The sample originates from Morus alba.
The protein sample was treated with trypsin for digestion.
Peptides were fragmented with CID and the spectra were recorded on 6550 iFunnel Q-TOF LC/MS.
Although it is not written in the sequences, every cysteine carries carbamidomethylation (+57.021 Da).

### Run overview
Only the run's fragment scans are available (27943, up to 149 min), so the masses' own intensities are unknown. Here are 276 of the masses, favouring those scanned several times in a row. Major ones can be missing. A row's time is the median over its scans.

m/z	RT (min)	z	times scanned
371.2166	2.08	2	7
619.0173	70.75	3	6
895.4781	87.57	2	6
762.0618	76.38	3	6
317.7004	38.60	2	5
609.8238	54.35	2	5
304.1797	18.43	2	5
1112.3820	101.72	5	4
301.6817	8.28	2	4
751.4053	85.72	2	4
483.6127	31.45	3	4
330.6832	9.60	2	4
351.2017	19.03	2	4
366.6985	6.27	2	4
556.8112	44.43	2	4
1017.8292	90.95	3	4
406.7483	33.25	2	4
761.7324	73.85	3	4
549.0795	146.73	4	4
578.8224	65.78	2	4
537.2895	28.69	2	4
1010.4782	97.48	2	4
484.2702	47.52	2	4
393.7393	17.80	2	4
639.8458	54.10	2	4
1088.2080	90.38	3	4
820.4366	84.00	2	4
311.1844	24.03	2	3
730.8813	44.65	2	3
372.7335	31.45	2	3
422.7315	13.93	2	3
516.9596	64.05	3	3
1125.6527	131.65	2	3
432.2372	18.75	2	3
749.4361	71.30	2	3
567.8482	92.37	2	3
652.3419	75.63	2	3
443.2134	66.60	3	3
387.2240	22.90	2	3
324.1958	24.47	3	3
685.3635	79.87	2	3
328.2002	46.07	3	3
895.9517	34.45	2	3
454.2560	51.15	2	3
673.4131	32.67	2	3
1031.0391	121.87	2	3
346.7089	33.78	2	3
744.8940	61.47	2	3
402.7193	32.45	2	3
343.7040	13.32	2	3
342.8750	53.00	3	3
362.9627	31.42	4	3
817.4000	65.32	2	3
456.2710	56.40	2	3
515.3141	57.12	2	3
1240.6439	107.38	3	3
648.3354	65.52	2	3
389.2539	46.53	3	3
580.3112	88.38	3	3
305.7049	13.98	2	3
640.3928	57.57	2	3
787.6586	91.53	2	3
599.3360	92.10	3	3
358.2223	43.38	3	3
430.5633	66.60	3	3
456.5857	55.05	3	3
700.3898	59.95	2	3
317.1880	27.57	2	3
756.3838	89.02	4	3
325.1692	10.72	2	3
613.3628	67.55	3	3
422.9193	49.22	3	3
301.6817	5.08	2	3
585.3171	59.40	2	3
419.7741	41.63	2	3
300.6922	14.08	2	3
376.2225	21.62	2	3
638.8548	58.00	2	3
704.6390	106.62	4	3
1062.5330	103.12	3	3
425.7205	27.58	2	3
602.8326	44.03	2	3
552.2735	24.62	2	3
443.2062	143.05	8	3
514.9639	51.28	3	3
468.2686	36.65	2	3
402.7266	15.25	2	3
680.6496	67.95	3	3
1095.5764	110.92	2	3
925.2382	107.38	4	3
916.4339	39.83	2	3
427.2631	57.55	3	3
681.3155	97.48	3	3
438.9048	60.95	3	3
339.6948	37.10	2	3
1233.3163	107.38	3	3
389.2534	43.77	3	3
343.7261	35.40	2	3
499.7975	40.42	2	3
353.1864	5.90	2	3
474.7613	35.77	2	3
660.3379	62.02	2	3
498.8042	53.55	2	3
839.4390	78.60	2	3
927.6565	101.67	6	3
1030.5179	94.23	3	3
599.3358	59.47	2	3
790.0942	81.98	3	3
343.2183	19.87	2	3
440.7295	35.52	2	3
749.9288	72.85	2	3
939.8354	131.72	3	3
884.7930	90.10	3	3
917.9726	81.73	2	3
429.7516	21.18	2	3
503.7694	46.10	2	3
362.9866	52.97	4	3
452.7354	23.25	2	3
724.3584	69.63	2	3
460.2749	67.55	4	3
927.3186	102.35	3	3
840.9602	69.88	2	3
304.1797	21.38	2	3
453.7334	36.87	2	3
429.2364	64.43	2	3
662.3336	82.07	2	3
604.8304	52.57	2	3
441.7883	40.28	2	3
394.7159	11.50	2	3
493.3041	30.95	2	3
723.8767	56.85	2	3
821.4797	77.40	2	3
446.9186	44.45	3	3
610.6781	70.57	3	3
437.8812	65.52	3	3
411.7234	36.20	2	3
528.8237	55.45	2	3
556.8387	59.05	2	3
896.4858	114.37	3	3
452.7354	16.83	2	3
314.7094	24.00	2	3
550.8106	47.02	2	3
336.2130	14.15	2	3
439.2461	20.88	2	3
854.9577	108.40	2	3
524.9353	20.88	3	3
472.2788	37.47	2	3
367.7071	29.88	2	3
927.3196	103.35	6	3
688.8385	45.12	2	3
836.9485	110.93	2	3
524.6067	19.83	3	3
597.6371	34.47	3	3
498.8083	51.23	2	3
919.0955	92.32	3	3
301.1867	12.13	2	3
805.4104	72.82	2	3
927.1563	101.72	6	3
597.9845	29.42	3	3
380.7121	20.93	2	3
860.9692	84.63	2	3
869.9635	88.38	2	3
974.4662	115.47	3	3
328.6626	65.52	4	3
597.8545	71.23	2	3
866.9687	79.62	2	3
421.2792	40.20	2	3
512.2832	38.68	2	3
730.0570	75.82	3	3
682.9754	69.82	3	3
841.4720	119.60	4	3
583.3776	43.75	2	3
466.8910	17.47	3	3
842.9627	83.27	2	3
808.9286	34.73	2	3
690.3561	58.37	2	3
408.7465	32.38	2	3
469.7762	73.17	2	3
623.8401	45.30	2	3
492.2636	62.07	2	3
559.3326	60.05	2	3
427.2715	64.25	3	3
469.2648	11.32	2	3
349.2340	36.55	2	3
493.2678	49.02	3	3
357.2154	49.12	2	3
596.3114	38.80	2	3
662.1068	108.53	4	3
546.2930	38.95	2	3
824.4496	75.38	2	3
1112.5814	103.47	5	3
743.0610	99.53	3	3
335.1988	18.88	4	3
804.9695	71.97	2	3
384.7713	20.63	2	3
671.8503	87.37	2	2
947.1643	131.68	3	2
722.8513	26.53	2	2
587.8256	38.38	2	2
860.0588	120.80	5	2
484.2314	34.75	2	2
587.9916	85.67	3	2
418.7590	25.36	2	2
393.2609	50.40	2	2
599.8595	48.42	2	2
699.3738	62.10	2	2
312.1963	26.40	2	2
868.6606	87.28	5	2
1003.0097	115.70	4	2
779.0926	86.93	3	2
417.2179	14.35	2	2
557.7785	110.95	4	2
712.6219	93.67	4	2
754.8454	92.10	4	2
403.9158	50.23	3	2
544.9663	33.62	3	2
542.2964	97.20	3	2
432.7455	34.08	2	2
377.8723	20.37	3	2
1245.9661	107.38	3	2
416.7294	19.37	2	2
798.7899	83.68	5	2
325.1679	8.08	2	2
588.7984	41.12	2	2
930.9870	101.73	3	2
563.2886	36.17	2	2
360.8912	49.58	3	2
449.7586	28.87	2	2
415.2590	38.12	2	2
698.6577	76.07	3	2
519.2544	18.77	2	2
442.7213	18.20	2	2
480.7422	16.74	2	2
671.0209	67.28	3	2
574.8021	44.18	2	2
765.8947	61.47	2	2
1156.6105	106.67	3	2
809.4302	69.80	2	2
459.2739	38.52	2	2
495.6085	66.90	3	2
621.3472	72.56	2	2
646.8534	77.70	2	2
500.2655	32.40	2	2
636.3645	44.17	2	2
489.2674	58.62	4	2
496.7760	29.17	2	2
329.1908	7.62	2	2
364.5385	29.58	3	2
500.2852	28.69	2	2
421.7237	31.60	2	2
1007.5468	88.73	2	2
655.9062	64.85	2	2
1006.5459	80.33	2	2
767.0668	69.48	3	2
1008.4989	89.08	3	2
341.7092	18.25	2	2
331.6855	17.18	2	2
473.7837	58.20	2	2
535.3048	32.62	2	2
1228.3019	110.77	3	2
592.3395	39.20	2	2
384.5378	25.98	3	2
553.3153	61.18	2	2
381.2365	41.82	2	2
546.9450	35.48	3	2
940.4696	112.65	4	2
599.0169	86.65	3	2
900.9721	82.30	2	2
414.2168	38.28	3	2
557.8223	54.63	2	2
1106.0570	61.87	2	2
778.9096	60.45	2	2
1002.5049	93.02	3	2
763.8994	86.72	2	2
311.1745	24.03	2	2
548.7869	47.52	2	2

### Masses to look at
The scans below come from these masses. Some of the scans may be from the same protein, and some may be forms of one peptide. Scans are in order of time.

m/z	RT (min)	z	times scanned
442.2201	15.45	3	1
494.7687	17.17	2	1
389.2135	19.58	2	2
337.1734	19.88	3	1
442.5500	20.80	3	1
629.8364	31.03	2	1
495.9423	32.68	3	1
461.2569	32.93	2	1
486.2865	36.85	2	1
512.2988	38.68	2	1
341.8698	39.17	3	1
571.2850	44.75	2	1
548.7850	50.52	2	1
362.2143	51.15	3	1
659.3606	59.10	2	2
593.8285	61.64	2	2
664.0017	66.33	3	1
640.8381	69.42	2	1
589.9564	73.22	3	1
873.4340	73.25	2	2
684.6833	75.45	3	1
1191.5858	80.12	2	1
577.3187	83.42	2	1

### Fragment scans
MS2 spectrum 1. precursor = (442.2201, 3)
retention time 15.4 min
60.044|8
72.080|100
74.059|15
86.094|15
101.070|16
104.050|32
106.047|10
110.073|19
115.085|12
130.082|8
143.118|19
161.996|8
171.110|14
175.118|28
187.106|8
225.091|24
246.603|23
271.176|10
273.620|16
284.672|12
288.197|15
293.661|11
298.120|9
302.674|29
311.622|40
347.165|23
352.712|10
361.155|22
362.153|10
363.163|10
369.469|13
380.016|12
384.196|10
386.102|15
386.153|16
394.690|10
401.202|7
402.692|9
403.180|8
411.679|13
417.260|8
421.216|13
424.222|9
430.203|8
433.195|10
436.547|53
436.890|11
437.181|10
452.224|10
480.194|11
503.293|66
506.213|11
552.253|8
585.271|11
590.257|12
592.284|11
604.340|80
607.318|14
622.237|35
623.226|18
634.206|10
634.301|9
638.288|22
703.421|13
Marked peaks:
175.118 y1
288.197 y2
503.293 y4
604.340 y5
302.674 y5^2
362.153 b3
622.237 b5
311.622 b5^2
361.155 b6^2
411.679 b7^2
271.176 y2-17
60.044 a1
436.547 parent-17^3
72.080 immonium V
74.059 immonium T
86.094 immonium L/I
101.070 immonium Q
104.050 immonium M
110.073 immonium H
Top candidate: SHHEMVTSQIR, probability 98%
Source protein: Uncharacterized protein (L484_013084, W9RQ59, Morus notabilis)

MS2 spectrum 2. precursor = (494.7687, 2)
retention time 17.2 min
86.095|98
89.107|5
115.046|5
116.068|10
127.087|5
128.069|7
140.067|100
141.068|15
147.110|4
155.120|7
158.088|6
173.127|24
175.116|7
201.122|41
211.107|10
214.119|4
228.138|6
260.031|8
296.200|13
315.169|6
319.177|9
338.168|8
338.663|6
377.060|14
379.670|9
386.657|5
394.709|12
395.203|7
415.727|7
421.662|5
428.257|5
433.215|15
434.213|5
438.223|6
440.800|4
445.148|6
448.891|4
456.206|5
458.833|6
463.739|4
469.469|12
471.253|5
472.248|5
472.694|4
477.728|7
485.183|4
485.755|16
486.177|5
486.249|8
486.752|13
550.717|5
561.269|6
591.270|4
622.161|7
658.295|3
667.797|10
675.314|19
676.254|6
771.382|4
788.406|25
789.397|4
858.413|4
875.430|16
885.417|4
Marked peaks:
175.116 y1
319.177 y3
433.215 y4
561.269 y5
675.314 y6
338.168 y6^2
788.406 y7
394.709 y7^2
875.430 y8
438.223 y8^2
201.122 b2
428.257 b4
658.295 y6-17
771.382 y7-17
858.413 y8-17
296.200 b3-18
173.127 a2
485.755 parent-18^2
486.249 parent-17^2
315.169 internal-SLN
86.095 immonium L/I
Top candidate: LSLNQNGSR, probability 90%
Source protein: 65-kDa microtubule-associated protein 1 (L484_012448, W9R8X5, Morus notabilis)

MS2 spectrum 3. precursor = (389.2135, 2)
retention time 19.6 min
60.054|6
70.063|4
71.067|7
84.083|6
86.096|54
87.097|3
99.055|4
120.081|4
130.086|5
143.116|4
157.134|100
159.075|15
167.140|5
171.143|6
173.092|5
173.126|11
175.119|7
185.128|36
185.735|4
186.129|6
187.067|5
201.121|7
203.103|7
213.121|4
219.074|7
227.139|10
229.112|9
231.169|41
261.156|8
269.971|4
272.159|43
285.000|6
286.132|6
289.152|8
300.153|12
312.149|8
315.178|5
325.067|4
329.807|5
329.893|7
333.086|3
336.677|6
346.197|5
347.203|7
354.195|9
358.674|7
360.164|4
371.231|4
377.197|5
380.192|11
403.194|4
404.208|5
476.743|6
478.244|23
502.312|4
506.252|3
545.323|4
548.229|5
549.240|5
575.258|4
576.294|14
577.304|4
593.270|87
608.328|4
Marked peaks: none
Top candidate: no confident match

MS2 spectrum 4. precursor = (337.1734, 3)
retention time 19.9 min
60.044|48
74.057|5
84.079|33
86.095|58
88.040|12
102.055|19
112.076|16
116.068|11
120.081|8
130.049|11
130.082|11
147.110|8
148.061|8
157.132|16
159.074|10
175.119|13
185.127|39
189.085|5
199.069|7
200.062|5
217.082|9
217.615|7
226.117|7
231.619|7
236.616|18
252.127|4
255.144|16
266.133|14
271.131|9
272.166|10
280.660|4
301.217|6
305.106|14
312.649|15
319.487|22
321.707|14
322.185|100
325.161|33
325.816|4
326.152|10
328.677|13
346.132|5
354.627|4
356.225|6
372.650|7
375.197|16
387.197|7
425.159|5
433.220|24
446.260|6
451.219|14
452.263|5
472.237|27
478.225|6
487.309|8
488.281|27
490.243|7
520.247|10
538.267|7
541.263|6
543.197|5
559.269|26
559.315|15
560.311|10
Marked peaks:
175.119 y1
322.185 y2
226.117 y3^2
472.237 b4
559.269 b5
433.220 y3-18
520.247 y4-18
541.263 b5-18
271.131 b5-18^2
60.044 immonium S
84.079 immonium K-17
86.095 immonium L/I
88.040 immonium D
102.055 immonium E
120.081 immonium F
Top candidate: KLDDSEFR, probability 85%
Source protein: Pre-mRNA-splicing factor SF2 (L484_006187, W9S4L6, Morus notabilis)

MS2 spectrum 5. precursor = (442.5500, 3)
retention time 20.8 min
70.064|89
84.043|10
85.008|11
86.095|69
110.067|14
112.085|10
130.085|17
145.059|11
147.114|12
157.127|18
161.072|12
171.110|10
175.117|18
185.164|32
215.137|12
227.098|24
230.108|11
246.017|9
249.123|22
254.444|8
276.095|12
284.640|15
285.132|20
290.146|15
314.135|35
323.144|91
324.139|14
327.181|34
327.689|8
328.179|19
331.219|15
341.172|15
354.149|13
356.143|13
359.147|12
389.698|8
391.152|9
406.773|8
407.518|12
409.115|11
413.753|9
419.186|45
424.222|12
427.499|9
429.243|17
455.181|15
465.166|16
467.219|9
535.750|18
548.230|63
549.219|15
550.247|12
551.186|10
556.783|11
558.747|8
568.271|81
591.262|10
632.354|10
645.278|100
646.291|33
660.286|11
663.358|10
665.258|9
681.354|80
Marked peaks:
175.117 y1
290.146 y2
419.186 y3
548.230 y4
645.278 y5
323.144 y5^2
215.137 b2
568.271 b5
284.640 b5^2
681.354 b6
314.135 y5-18^2
663.358 b6-18
356.143 internal-PEE
70.064 immonium P
84.043 immonium E-18
86.095 immonium L/I
Top candidate: LTHTDIPEEDR, probability 99%
Source protein: Activator of 90 kDa heat shock protein ATPase-1-like protein (L484_028032, W9SFX3, Morus notabilis)

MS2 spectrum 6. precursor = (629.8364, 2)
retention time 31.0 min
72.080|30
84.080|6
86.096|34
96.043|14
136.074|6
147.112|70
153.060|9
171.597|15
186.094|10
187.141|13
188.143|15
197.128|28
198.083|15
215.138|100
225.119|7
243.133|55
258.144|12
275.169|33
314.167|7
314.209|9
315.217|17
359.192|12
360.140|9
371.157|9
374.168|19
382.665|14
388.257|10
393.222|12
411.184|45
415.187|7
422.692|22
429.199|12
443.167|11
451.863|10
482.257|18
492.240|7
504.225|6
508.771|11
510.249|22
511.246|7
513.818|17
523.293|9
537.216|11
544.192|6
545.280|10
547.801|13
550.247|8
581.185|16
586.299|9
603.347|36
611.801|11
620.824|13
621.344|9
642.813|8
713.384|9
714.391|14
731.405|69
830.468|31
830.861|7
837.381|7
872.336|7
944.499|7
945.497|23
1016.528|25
Marked peaks:
147.112 y1
275.169 y2
388.257 y3
603.347 y5
731.405 y6
830.468 y7
945.497 y8
1016.528 y9
508.771 y9^2
243.133 b2
314.167 b3
429.199 b4
258.144 y2-17
713.384 y6-18
714.391 y6-17
225.119 b2-18
411.184 b4-18
510.249 b5-18
215.138 a2
620.824 parent-18^2
72.080 immonium V
84.080 immonium K-17
86.096 immonium L/I
Top candidate: EIADVQSQIQK, probability 99%
Source protein: 65-kDa microtubule-associated protein 1 (L484_012448, W9R8X5, Morus notabilis)

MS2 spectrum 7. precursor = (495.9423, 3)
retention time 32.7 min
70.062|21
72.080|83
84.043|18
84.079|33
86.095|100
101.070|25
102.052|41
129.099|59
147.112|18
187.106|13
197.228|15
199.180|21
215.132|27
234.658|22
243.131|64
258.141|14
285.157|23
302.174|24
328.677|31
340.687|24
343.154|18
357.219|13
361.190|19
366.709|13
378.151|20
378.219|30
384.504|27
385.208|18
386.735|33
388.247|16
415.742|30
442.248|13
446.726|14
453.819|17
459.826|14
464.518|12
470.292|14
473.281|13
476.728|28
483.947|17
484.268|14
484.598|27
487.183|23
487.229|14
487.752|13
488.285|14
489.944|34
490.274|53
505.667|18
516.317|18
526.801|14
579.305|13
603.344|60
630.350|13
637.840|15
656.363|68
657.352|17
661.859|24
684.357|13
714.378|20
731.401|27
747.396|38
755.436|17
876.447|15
Against scan 6, this peptide measures about 227.15 Da heavier. Recurring here: that scan's y1, y5 and y6. Moved by the same mass: scan 6's b2 to 470.292 (b4 here).
Marked peaks:
147.112 y1
516.317 y4
603.344 y5
302.174 y5^2
731.401 y6
415.742 y7^2
357.219 b3
470.292 b4
656.363 b6
755.436 b7
378.219 b7^2
442.248 b8^2
258.141 y2-17
714.378 y6-17
661.859 b12-17^2
489.944 parent-18^3
490.274 parent-17^3
72.080 immonium V
84.079 immonium K-17
86.095 immonium L/I
101.070 immonium Q
Top candidate: VKEIADVQSQIQK, probability 90%
Source protein: 65-kDa microtubule-associated protein 1 (L484_012448, W9R8X5, Morus notabilis)

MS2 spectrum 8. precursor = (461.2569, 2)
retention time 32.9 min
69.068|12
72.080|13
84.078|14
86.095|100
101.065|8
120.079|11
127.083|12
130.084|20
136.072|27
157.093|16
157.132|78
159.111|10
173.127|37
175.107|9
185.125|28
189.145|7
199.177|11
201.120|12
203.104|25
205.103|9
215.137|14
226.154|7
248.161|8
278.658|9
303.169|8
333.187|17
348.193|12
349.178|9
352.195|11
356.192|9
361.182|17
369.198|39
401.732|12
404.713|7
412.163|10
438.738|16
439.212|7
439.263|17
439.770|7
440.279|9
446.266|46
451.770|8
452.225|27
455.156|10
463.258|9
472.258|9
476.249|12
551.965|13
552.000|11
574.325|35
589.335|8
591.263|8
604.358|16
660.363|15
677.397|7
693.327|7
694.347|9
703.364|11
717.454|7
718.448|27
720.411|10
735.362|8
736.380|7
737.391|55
Marked peaks:
333.187 y3
446.266 y4
574.325 y5
737.391 y6
369.198 y6^2
185.125 b2
348.193 b3
476.249 b4
589.335 b5
660.363 b6
278.658 y5-18^2
157.132 a2
86.095 immonium L/I
136.072 immonium Y
Top candidate: ALYQIASR, probability 90%
Source protein: KH domain-containing protein (L484_013579, W9QPS3, Morus notabilis)

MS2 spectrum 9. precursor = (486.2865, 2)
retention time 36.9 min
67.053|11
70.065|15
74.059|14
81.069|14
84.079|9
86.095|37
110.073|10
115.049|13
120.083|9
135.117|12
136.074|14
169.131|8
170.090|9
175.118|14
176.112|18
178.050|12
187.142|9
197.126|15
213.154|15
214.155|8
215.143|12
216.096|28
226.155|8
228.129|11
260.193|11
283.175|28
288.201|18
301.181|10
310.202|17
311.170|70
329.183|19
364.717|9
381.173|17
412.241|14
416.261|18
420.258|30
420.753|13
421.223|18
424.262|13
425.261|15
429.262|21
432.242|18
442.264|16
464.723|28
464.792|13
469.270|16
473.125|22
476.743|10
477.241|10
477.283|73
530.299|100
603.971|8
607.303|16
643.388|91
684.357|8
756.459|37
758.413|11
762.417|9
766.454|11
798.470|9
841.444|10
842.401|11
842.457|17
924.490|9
Marked peaks:
175.118 y1
288.201 y2
416.261 y3
530.299 y4
643.388 y5
756.459 y6
429.262 y7^2
115.049 b2
216.096 b3
329.183 b4
442.264 b5
684.357 b7
420.258 y7-18^2
420.753 y7-17^2
311.170 b4-18
424.262 b5-18
477.283 parent-18^2
469.270 internal-IINQ
74.059 immonium T
86.095 immonium L/I
Top candidate: GGTIINQIR, probability 99%
Source protein: KH domain-containing protein (L484_013579, W9QPS3, Morus notabilis)

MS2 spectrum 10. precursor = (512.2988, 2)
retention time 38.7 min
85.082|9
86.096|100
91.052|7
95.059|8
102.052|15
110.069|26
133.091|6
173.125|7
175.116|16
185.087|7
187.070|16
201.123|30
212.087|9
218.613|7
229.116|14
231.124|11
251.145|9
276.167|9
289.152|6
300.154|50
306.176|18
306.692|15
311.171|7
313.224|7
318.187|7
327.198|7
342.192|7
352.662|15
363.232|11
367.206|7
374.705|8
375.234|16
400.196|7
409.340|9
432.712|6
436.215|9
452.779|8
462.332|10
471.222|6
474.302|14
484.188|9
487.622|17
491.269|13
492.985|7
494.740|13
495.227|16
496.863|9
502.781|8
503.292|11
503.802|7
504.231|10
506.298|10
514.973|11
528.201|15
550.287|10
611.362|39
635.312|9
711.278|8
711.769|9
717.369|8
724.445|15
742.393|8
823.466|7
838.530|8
Marked peaks:
175.116 y1
276.167 y2
375.234 y3
474.302 y4
611.362 y5
724.445 y6
187.070 b2
300.154 b3
503.292 parent-18^2
86.096 immonium L/I
110.069 immonium H
Top candidate: DALIHVVTR, probability 99%
Source protein: KH domain-containing protein (L484_013579, W9QPS3, Morus notabilis)

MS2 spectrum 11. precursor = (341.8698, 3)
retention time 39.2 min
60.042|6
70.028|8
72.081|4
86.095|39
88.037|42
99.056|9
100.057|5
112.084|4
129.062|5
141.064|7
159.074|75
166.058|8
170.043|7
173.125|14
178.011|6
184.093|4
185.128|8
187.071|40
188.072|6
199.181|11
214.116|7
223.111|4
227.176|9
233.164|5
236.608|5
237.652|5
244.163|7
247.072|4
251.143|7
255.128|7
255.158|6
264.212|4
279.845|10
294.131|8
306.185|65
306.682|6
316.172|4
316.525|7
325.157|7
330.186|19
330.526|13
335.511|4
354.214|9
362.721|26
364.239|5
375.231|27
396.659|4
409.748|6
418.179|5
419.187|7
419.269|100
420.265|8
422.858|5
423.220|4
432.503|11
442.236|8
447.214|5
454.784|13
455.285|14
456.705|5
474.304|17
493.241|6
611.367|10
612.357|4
Same neutral mass as scan 10, in a different charge state and at about the same time. The peaks in common include scan 10's b2, y3, y4 and y5.
Marked peaks:
375.231 y3
474.304 y4
237.652 y4^2
611.367 y5
306.185 y5^2
362.721 y6^2
419.269 y7^2
454.784 y8^2
187.071 b2
354.214 y6-17^2
159.074 a2
185.128 internal-AL
199.181 internal-LI-28
227.176 internal-LI
72.081 immonium V
86.095 immonium L/I
455.285 y8^2 isotope
Top candidate: DALIHVVTR, probability 99%
Source protein: KH domain-containing protein (L484_013579, W9QPS3, Morus notabilis)

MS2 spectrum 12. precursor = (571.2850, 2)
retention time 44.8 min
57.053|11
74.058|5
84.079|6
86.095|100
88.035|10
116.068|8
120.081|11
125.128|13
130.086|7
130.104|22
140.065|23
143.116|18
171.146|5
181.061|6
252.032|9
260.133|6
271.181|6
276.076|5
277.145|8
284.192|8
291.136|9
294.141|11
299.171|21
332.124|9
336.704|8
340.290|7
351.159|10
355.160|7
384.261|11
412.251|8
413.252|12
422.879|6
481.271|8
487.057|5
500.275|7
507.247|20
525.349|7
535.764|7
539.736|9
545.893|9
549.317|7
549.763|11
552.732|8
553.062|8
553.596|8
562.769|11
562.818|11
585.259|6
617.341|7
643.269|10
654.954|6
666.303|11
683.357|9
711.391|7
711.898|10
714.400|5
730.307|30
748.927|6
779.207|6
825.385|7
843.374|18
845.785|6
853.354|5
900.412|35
Marked peaks:
643.269 y5
730.307 y6
900.412 y8
507.247 y9^2
535.764 y10^2
299.171 b4
412.251 b5
130.086 y1-17
666.303 y6-64
825.385 y7-18
481.271 b6-18
384.261 a5
562.769 parent-17^2
86.095 immonium L/I
120.081 immonium F
Top candidate: AGIGLSDSFM[Oxidation]K, probability 98%
Source protein: Glyceraldehyde-3-phosphate dehydrogenase (L484_023933, W9R0D7, Morus notabilis)

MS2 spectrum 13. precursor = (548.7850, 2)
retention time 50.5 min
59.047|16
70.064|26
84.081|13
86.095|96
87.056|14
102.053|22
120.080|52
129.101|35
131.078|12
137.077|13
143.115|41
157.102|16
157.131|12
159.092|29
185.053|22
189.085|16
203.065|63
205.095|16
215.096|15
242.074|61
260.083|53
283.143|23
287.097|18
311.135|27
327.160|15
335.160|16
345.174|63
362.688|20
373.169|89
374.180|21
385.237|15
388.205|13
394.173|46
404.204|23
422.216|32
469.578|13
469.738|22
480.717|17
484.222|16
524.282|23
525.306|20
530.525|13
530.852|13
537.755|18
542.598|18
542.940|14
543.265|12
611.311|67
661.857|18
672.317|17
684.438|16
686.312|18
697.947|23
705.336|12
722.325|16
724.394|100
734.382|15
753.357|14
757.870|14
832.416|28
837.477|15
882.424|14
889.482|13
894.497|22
Marked peaks:
524.282 y4
611.311 y5
724.394 y6
837.477 y7
894.497 y8
203.065 b2
260.083 b3
373.169 b4
185.053 b2-18
242.074 b3-18
345.174 a4
86.095 immonium L/I
120.080 immonium F
Top candidate: DSGIISFTTR, probability 99%
Source protein: KH domain-containing protein (L484_013579, W9QPS3, Morus notabilis)

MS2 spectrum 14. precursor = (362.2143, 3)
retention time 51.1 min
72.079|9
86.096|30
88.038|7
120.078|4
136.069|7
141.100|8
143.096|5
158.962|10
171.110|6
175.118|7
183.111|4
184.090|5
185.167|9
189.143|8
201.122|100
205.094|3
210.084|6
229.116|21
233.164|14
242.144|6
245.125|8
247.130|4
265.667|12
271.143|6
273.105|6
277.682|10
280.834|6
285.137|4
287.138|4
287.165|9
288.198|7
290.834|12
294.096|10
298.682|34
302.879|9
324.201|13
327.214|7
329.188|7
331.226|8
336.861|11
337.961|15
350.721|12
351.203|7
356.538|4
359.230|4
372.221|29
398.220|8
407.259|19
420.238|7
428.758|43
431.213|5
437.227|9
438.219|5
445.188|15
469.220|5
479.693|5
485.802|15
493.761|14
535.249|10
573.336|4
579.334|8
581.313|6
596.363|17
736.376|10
Marked peaks:
175.118 y1
288.198 y2
596.363 y4
298.682 y4^2
372.221 y5^2
428.758 y6^2
229.116 b2
579.334 y4-17
88.038 a1
201.122 a2
356.538 parent-17^3
86.096 immonium L/I
120.078 immonium F
Top candidate: DLIFHK[Carbamyl]IR, probability 90%
Source protein: Activator of 90 kDa heat shock protein ATPase-1-like protein (L484_028032, W9SFX3, Morus notabilis)

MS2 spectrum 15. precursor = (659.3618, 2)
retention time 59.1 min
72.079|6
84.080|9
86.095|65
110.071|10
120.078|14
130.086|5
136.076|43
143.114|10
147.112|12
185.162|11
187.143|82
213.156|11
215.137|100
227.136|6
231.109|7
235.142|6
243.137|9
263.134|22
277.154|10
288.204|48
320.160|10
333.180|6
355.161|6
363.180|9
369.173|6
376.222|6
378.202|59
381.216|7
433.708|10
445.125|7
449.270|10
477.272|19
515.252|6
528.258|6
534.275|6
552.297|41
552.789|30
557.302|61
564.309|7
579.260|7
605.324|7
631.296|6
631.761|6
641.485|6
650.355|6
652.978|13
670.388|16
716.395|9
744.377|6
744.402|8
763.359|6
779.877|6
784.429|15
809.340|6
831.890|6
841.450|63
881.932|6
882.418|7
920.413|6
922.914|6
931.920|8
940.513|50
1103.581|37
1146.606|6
Marked peaks:
288.204 y2
557.302 y5
670.388 y6
784.429 y7
841.450 y8
940.513 y9
1103.581 y10
552.297 y10^2
215.137 b2
378.202 b3
477.272 b4
187.143 a2
650.355 parent-18^2
277.154 internal-LY
320.160 internal-YVG
376.222 internal-LYV
72.079 immonium V
86.095 immonium L/I
136.076 immonium Y
Top candidate: TLYVGNLPGDIR, probability 99%
Source protein: Pre-mRNA-splicing factor SF2 (L484_006187, W9S4L6, Morus notabilis)

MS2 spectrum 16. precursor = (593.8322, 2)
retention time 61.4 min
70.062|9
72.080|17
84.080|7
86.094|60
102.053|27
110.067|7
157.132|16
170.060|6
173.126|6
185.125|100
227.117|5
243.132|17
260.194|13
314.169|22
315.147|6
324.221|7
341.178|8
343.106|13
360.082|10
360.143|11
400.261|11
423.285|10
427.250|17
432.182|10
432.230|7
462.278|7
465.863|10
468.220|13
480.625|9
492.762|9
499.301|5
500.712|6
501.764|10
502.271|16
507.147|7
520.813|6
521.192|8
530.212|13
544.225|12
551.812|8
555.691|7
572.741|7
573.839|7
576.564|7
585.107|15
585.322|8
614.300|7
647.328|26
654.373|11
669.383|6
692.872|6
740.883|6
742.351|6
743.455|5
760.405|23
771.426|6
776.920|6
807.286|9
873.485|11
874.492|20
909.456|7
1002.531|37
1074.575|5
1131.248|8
Marked peaks:
260.194 y2
647.328 y5
760.405 y6
873.485 y7
1002.531 y8
501.764 y8^2
185.125 b2
314.169 b3
427.250 b4
669.383 b6
492.762 y8-18^2
909.456 b8-18
157.132 a2
585.322 parent-17^2
243.132 internal-EL
84.080 immonium K-17
86.094 immonium L/I
102.053 immonium E
Top candidate: LAELLEEELK, probability 99%
Source protein: Uncharacterized protein (L484_013084, W9RQ59, Morus notabilis)

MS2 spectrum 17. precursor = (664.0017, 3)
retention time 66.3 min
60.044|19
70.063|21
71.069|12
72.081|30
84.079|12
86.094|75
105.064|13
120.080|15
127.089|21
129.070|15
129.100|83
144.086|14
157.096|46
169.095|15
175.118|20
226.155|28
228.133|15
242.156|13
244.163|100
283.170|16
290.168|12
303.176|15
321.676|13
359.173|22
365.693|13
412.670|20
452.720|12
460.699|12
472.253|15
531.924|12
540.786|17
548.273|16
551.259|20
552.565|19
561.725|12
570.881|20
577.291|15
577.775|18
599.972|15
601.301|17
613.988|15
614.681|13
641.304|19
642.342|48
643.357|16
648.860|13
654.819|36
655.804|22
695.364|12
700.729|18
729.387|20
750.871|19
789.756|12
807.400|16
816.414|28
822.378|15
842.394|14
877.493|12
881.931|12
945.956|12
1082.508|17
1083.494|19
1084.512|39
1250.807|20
Marked peaks:
175.118 y1
303.176 y2
642.342 y5
321.676 y5^2
729.387 y6
816.414 y7
881.931 y16^2
157.096 b2
228.133 b3
359.173 b4
472.253 b5
601.301 b6
551.259 y10-17^2
750.871 y14-18^2
807.400 y15-18^2
129.100 a2
60.044 immonium S
70.063 immonium P
72.081 immonium V
86.094 immonium L/I
Top candidate: GVAMLEASLTNSSSPLEQR, probability 99%
Source protein: Mitochondrial fission 1 protein (L484_005229, W9QM44, Morus notabilis)

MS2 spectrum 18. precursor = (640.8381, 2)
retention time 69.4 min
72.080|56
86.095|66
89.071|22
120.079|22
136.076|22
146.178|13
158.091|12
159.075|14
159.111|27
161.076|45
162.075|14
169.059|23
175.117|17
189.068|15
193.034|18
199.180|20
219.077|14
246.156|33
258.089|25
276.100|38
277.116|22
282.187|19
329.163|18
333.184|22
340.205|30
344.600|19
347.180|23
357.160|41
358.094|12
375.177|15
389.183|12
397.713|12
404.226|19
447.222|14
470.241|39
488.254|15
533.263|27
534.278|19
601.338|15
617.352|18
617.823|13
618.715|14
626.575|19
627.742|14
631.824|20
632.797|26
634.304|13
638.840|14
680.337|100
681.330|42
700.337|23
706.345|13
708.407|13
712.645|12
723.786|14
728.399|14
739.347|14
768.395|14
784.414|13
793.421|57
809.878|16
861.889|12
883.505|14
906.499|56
Marked peaks:
175.117 y1
246.156 y2
333.184 y3
404.226 y4
533.263 y5
680.337 y6
793.421 y7
906.499 y8
189.068 b2
276.100 b3
375.177 b4
488.254 b5
601.338 b6
158.091 y1-17
258.089 b3-18
357.160 b4-18
470.241 b5-18
161.076 a2
631.824 parent-18^2
159.075 internal-AS
219.077 internal-MS
277.116 internal-FE
72.080 immonium V
86.095 immonium L/I
120.079 immonium F
Top candidate: GMSVLIFEASAR, probability 99%
Source protein: Uncharacterized protein (L484_013084, W9RQ59, Morus notabilis)

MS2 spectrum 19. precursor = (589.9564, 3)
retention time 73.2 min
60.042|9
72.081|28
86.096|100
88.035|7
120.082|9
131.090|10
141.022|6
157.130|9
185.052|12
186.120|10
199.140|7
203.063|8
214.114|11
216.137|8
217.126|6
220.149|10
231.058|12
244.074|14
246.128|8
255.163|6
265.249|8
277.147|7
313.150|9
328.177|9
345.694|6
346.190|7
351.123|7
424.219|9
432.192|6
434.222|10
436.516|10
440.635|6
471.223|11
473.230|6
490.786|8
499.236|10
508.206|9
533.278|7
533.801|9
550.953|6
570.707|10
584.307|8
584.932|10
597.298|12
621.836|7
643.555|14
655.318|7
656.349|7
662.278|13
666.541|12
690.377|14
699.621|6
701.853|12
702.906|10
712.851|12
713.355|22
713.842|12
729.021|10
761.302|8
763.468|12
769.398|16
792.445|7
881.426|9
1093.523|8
Marked peaks: none
Top candidate: unidentified

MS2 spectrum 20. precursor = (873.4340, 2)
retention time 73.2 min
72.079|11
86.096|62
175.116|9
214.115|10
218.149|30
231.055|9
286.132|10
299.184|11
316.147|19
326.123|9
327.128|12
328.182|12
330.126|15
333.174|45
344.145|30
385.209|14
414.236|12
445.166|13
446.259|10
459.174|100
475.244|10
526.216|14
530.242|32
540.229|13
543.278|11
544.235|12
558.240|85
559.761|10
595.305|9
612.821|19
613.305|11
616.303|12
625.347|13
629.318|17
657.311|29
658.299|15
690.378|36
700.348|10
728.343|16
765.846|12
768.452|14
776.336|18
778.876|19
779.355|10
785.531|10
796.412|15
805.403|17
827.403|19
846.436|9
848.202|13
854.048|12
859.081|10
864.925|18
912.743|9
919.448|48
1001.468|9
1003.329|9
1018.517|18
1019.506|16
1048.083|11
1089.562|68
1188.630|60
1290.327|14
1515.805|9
Marked peaks:
218.149 y2
333.174 y3
446.259 y4
690.378 y6
805.403 y7
919.448 y8
1018.517 y9
1089.562 y10
1188.630 y11
1515.805 y14
344.145 b3
459.174 b4
558.240 b5
657.311 b6
728.343 b7
827.403 b8
540.229 b5-18
316.147 a3
530.242 a5
700.348 a7
864.925 parent-17^2
327.128 internal-NDP
385.209 internal-DVVA
72.079 immonium V
86.096 immonium L/I
Top candidate: DDIDVVAVNDPFIDAK, probability 99%
Source protein: Glyceraldehyde-3-phosphate dehydrogenase (L484_023933, W9R0D7, Morus notabilis)

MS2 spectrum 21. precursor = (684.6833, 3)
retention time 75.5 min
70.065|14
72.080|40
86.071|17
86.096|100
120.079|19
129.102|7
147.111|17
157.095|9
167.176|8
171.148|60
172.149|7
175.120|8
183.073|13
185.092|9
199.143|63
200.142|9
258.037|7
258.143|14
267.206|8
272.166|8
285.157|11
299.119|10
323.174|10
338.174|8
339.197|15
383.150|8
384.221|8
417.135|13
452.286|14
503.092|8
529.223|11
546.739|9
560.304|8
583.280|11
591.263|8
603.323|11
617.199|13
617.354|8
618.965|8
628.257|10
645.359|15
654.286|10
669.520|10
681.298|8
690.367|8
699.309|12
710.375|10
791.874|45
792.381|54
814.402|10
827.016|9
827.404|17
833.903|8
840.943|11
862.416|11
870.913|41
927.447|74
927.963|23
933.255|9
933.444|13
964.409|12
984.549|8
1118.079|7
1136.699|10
Marked peaks:
147.111 y1
645.359 y6
560.304 y10^2
791.874 y15^2
827.404 y16^2
870.913 y17^2
927.447 y18^2
199.143 b2
862.416 b9
129.102 y1-18
258.143 y2-18
452.286 b5-18
171.148 a2
157.095 internal-VG
185.092 internal-PS
70.065 immonium P
72.080 immonium V
86.096 immonium L/I
120.079 immonium F
792.381 y15^2 isotope
Top candidate: VVISAPSADAPMFVVGVNEK and a sodium ion in place of a proton (+21.982 Da), position not fixed by the fragments, probability 40%
Source protein: Glyceraldehyde-3-phosphate dehydrogenase (L484_023933, W9R0D7, Morus notabilis), if the peptide is right

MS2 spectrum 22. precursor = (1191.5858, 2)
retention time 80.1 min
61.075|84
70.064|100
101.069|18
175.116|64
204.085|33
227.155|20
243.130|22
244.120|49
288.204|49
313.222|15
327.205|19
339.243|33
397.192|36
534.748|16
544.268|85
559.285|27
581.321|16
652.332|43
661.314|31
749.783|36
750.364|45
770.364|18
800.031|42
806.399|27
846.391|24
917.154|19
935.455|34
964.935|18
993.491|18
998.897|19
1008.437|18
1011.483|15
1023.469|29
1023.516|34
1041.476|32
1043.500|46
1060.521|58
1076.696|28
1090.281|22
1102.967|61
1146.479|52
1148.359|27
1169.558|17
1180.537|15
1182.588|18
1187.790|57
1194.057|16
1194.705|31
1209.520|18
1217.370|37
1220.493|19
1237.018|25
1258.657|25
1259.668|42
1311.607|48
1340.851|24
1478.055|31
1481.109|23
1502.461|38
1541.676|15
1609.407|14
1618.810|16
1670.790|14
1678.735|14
Marked peaks: none
Top candidate: no reliable match

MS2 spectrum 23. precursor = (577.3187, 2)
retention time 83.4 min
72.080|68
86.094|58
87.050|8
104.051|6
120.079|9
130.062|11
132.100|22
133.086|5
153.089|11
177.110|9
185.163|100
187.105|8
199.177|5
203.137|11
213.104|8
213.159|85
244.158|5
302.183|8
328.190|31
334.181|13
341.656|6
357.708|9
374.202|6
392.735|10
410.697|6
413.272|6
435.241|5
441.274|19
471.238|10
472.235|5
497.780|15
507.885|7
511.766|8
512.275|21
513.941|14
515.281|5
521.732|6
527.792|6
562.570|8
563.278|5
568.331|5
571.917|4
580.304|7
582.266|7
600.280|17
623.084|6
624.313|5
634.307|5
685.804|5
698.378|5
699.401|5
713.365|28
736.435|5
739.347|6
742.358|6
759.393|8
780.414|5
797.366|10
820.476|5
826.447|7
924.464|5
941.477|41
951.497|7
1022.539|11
Marked peaks:
132.100 y1
203.137 y2
334.181 y3
471.238 y4
600.280 y5
713.365 y6
826.447 y7
941.477 y8
527.792 y9^2
213.159 b2
328.190 b3
441.274 b4
951.497 b8
1022.539 b9
511.766 b9^2
582.266 y5-18
185.163 a2
72.080 immonium V
86.094 immonium L/I
104.051 immonium M
Top candidate: VLDLIEHMAL, probability 99%
Source protein: Glyceraldehyde-3-phosphate dehydrogenase (L484_023933, W9R0D7, Morus notabilis)

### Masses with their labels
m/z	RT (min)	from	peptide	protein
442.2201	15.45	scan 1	SHHEMVTSQIR	Uncharacterized protein (W9RQ59)
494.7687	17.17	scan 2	LSLNQNGSR	65-kDa microtubule-associated protein 1 (W9R8X5)
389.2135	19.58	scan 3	no label	-
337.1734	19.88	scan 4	KLDDSEFR	Pre-mRNA-splicing factor SF2 (W9S4L6)
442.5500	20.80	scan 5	LTHTDIPEEDR	Activator of 90 kDa heat shock protein ATPase-1-like protein (W9SFX3)
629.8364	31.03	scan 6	EIADVQSQIQK	65-kDa microtubule-associated protein 1 (W9R8X5)
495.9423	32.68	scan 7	VKEIADVQSQIQK	65-kDa microtubule-associated protein 1 (W9R8X5)
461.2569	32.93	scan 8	ALYQIASR	KH domain-containing protein (W9QPS3)
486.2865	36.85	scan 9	GGTIINQIR	KH domain-containing protein (W9QPS3)
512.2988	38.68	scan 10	DALIHVVTR	KH domain-containing protein (W9QPS3)
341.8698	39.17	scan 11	DALIHVVTR	KH domain-containing protein (W9QPS3)
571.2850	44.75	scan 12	AGIGLSDSFM[Oxidation]K	Glyceraldehyde-3-phosphate dehydrogenase (W9R0D7)
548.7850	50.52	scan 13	DSGIISFTTR	KH domain-containing protein (W9QPS3)
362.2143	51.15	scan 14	DLIFHK[Carbamyl]IR	Activator of 90 kDa heat shock protein ATPase-1-like protein (W9SFX3)
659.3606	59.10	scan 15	TLYVGNLPGDIR	Pre-mRNA-splicing factor SF2 (W9S4L6)
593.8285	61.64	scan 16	LAELLEEELK	Uncharacterized protein (W9RQ59)
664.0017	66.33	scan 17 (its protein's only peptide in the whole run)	GVAMLEASLTNSSSPLEQR	Mitochondrial fission 1 protein (W9QM44) (rests on one peptide)
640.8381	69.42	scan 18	GMSVLIFEASAR	Uncharacterized protein (W9RQ59)
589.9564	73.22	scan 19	no label	-
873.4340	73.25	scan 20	DDIDVVAVNDPFIDAK	Glyceraldehyde-3-phosphate dehydrogenase (W9R0D7)
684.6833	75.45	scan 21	VVISAPSADAPMFVVGVNEK, carrying a sodium ion in place of a proton (+21.982 Da) at an undetermined site (only a guess)	Glyceraldehyde-3-phosphate dehydrogenase (W9R0D7), if the peptide is right
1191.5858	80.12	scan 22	no label	-
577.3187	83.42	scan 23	VLDLIEHMAL	Glyceraldehyde-3-phosphate dehydrogenase (W9R0D7)

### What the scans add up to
- Scans 1, 16 and 18: 3 peptides of Uncharacterized protein (L484_013084, W9RQ59, Morus notabilis). These scans cover residues 287-296, 376-387 and 454-464 of its 651 residues.
- Scans 2, 6 and 7: 3 peptides of 65-kDa microtubule-associated protein 1 (L484_012448, W9R8X5, Morus notabilis). These scans cover residues 219-231 and 631-639 of its 679 residues.
- Scans 4 and 15: 2 peptides of Pre-mRNA-splicing factor SF2 (L484_006187, W9S4L6, Morus notabilis). These scans cover residues 8-19 and 168-175 of its 389 residues.
- Scans 5 and 14: 2 peptides of Activator of 90 kDa heat shock protein ATPase-1-like protein (L484_028032, W9SFX3, Morus notabilis). These scans cover residues 312-322 and 338-345 of its 352 residues.
- Scans 8, 9, 10, 11 and 13: 4 peptides of KH domain-containing protein (L484_013579, W9QPS3, Morus notabilis). These scans cover residues 203-210, 300-308, 362-371 and 431-439 of its 667 residues.
- Scans 12, 20 and 23: 3 peptides of Glyceraldehyde-3-phosphate dehydrogenase (L484_023933, W9R0D7, Morus notabilis). These scans cover residues 126-141, 400-410 and 425-434 of its 440 residues. Scan 21 may belong here too.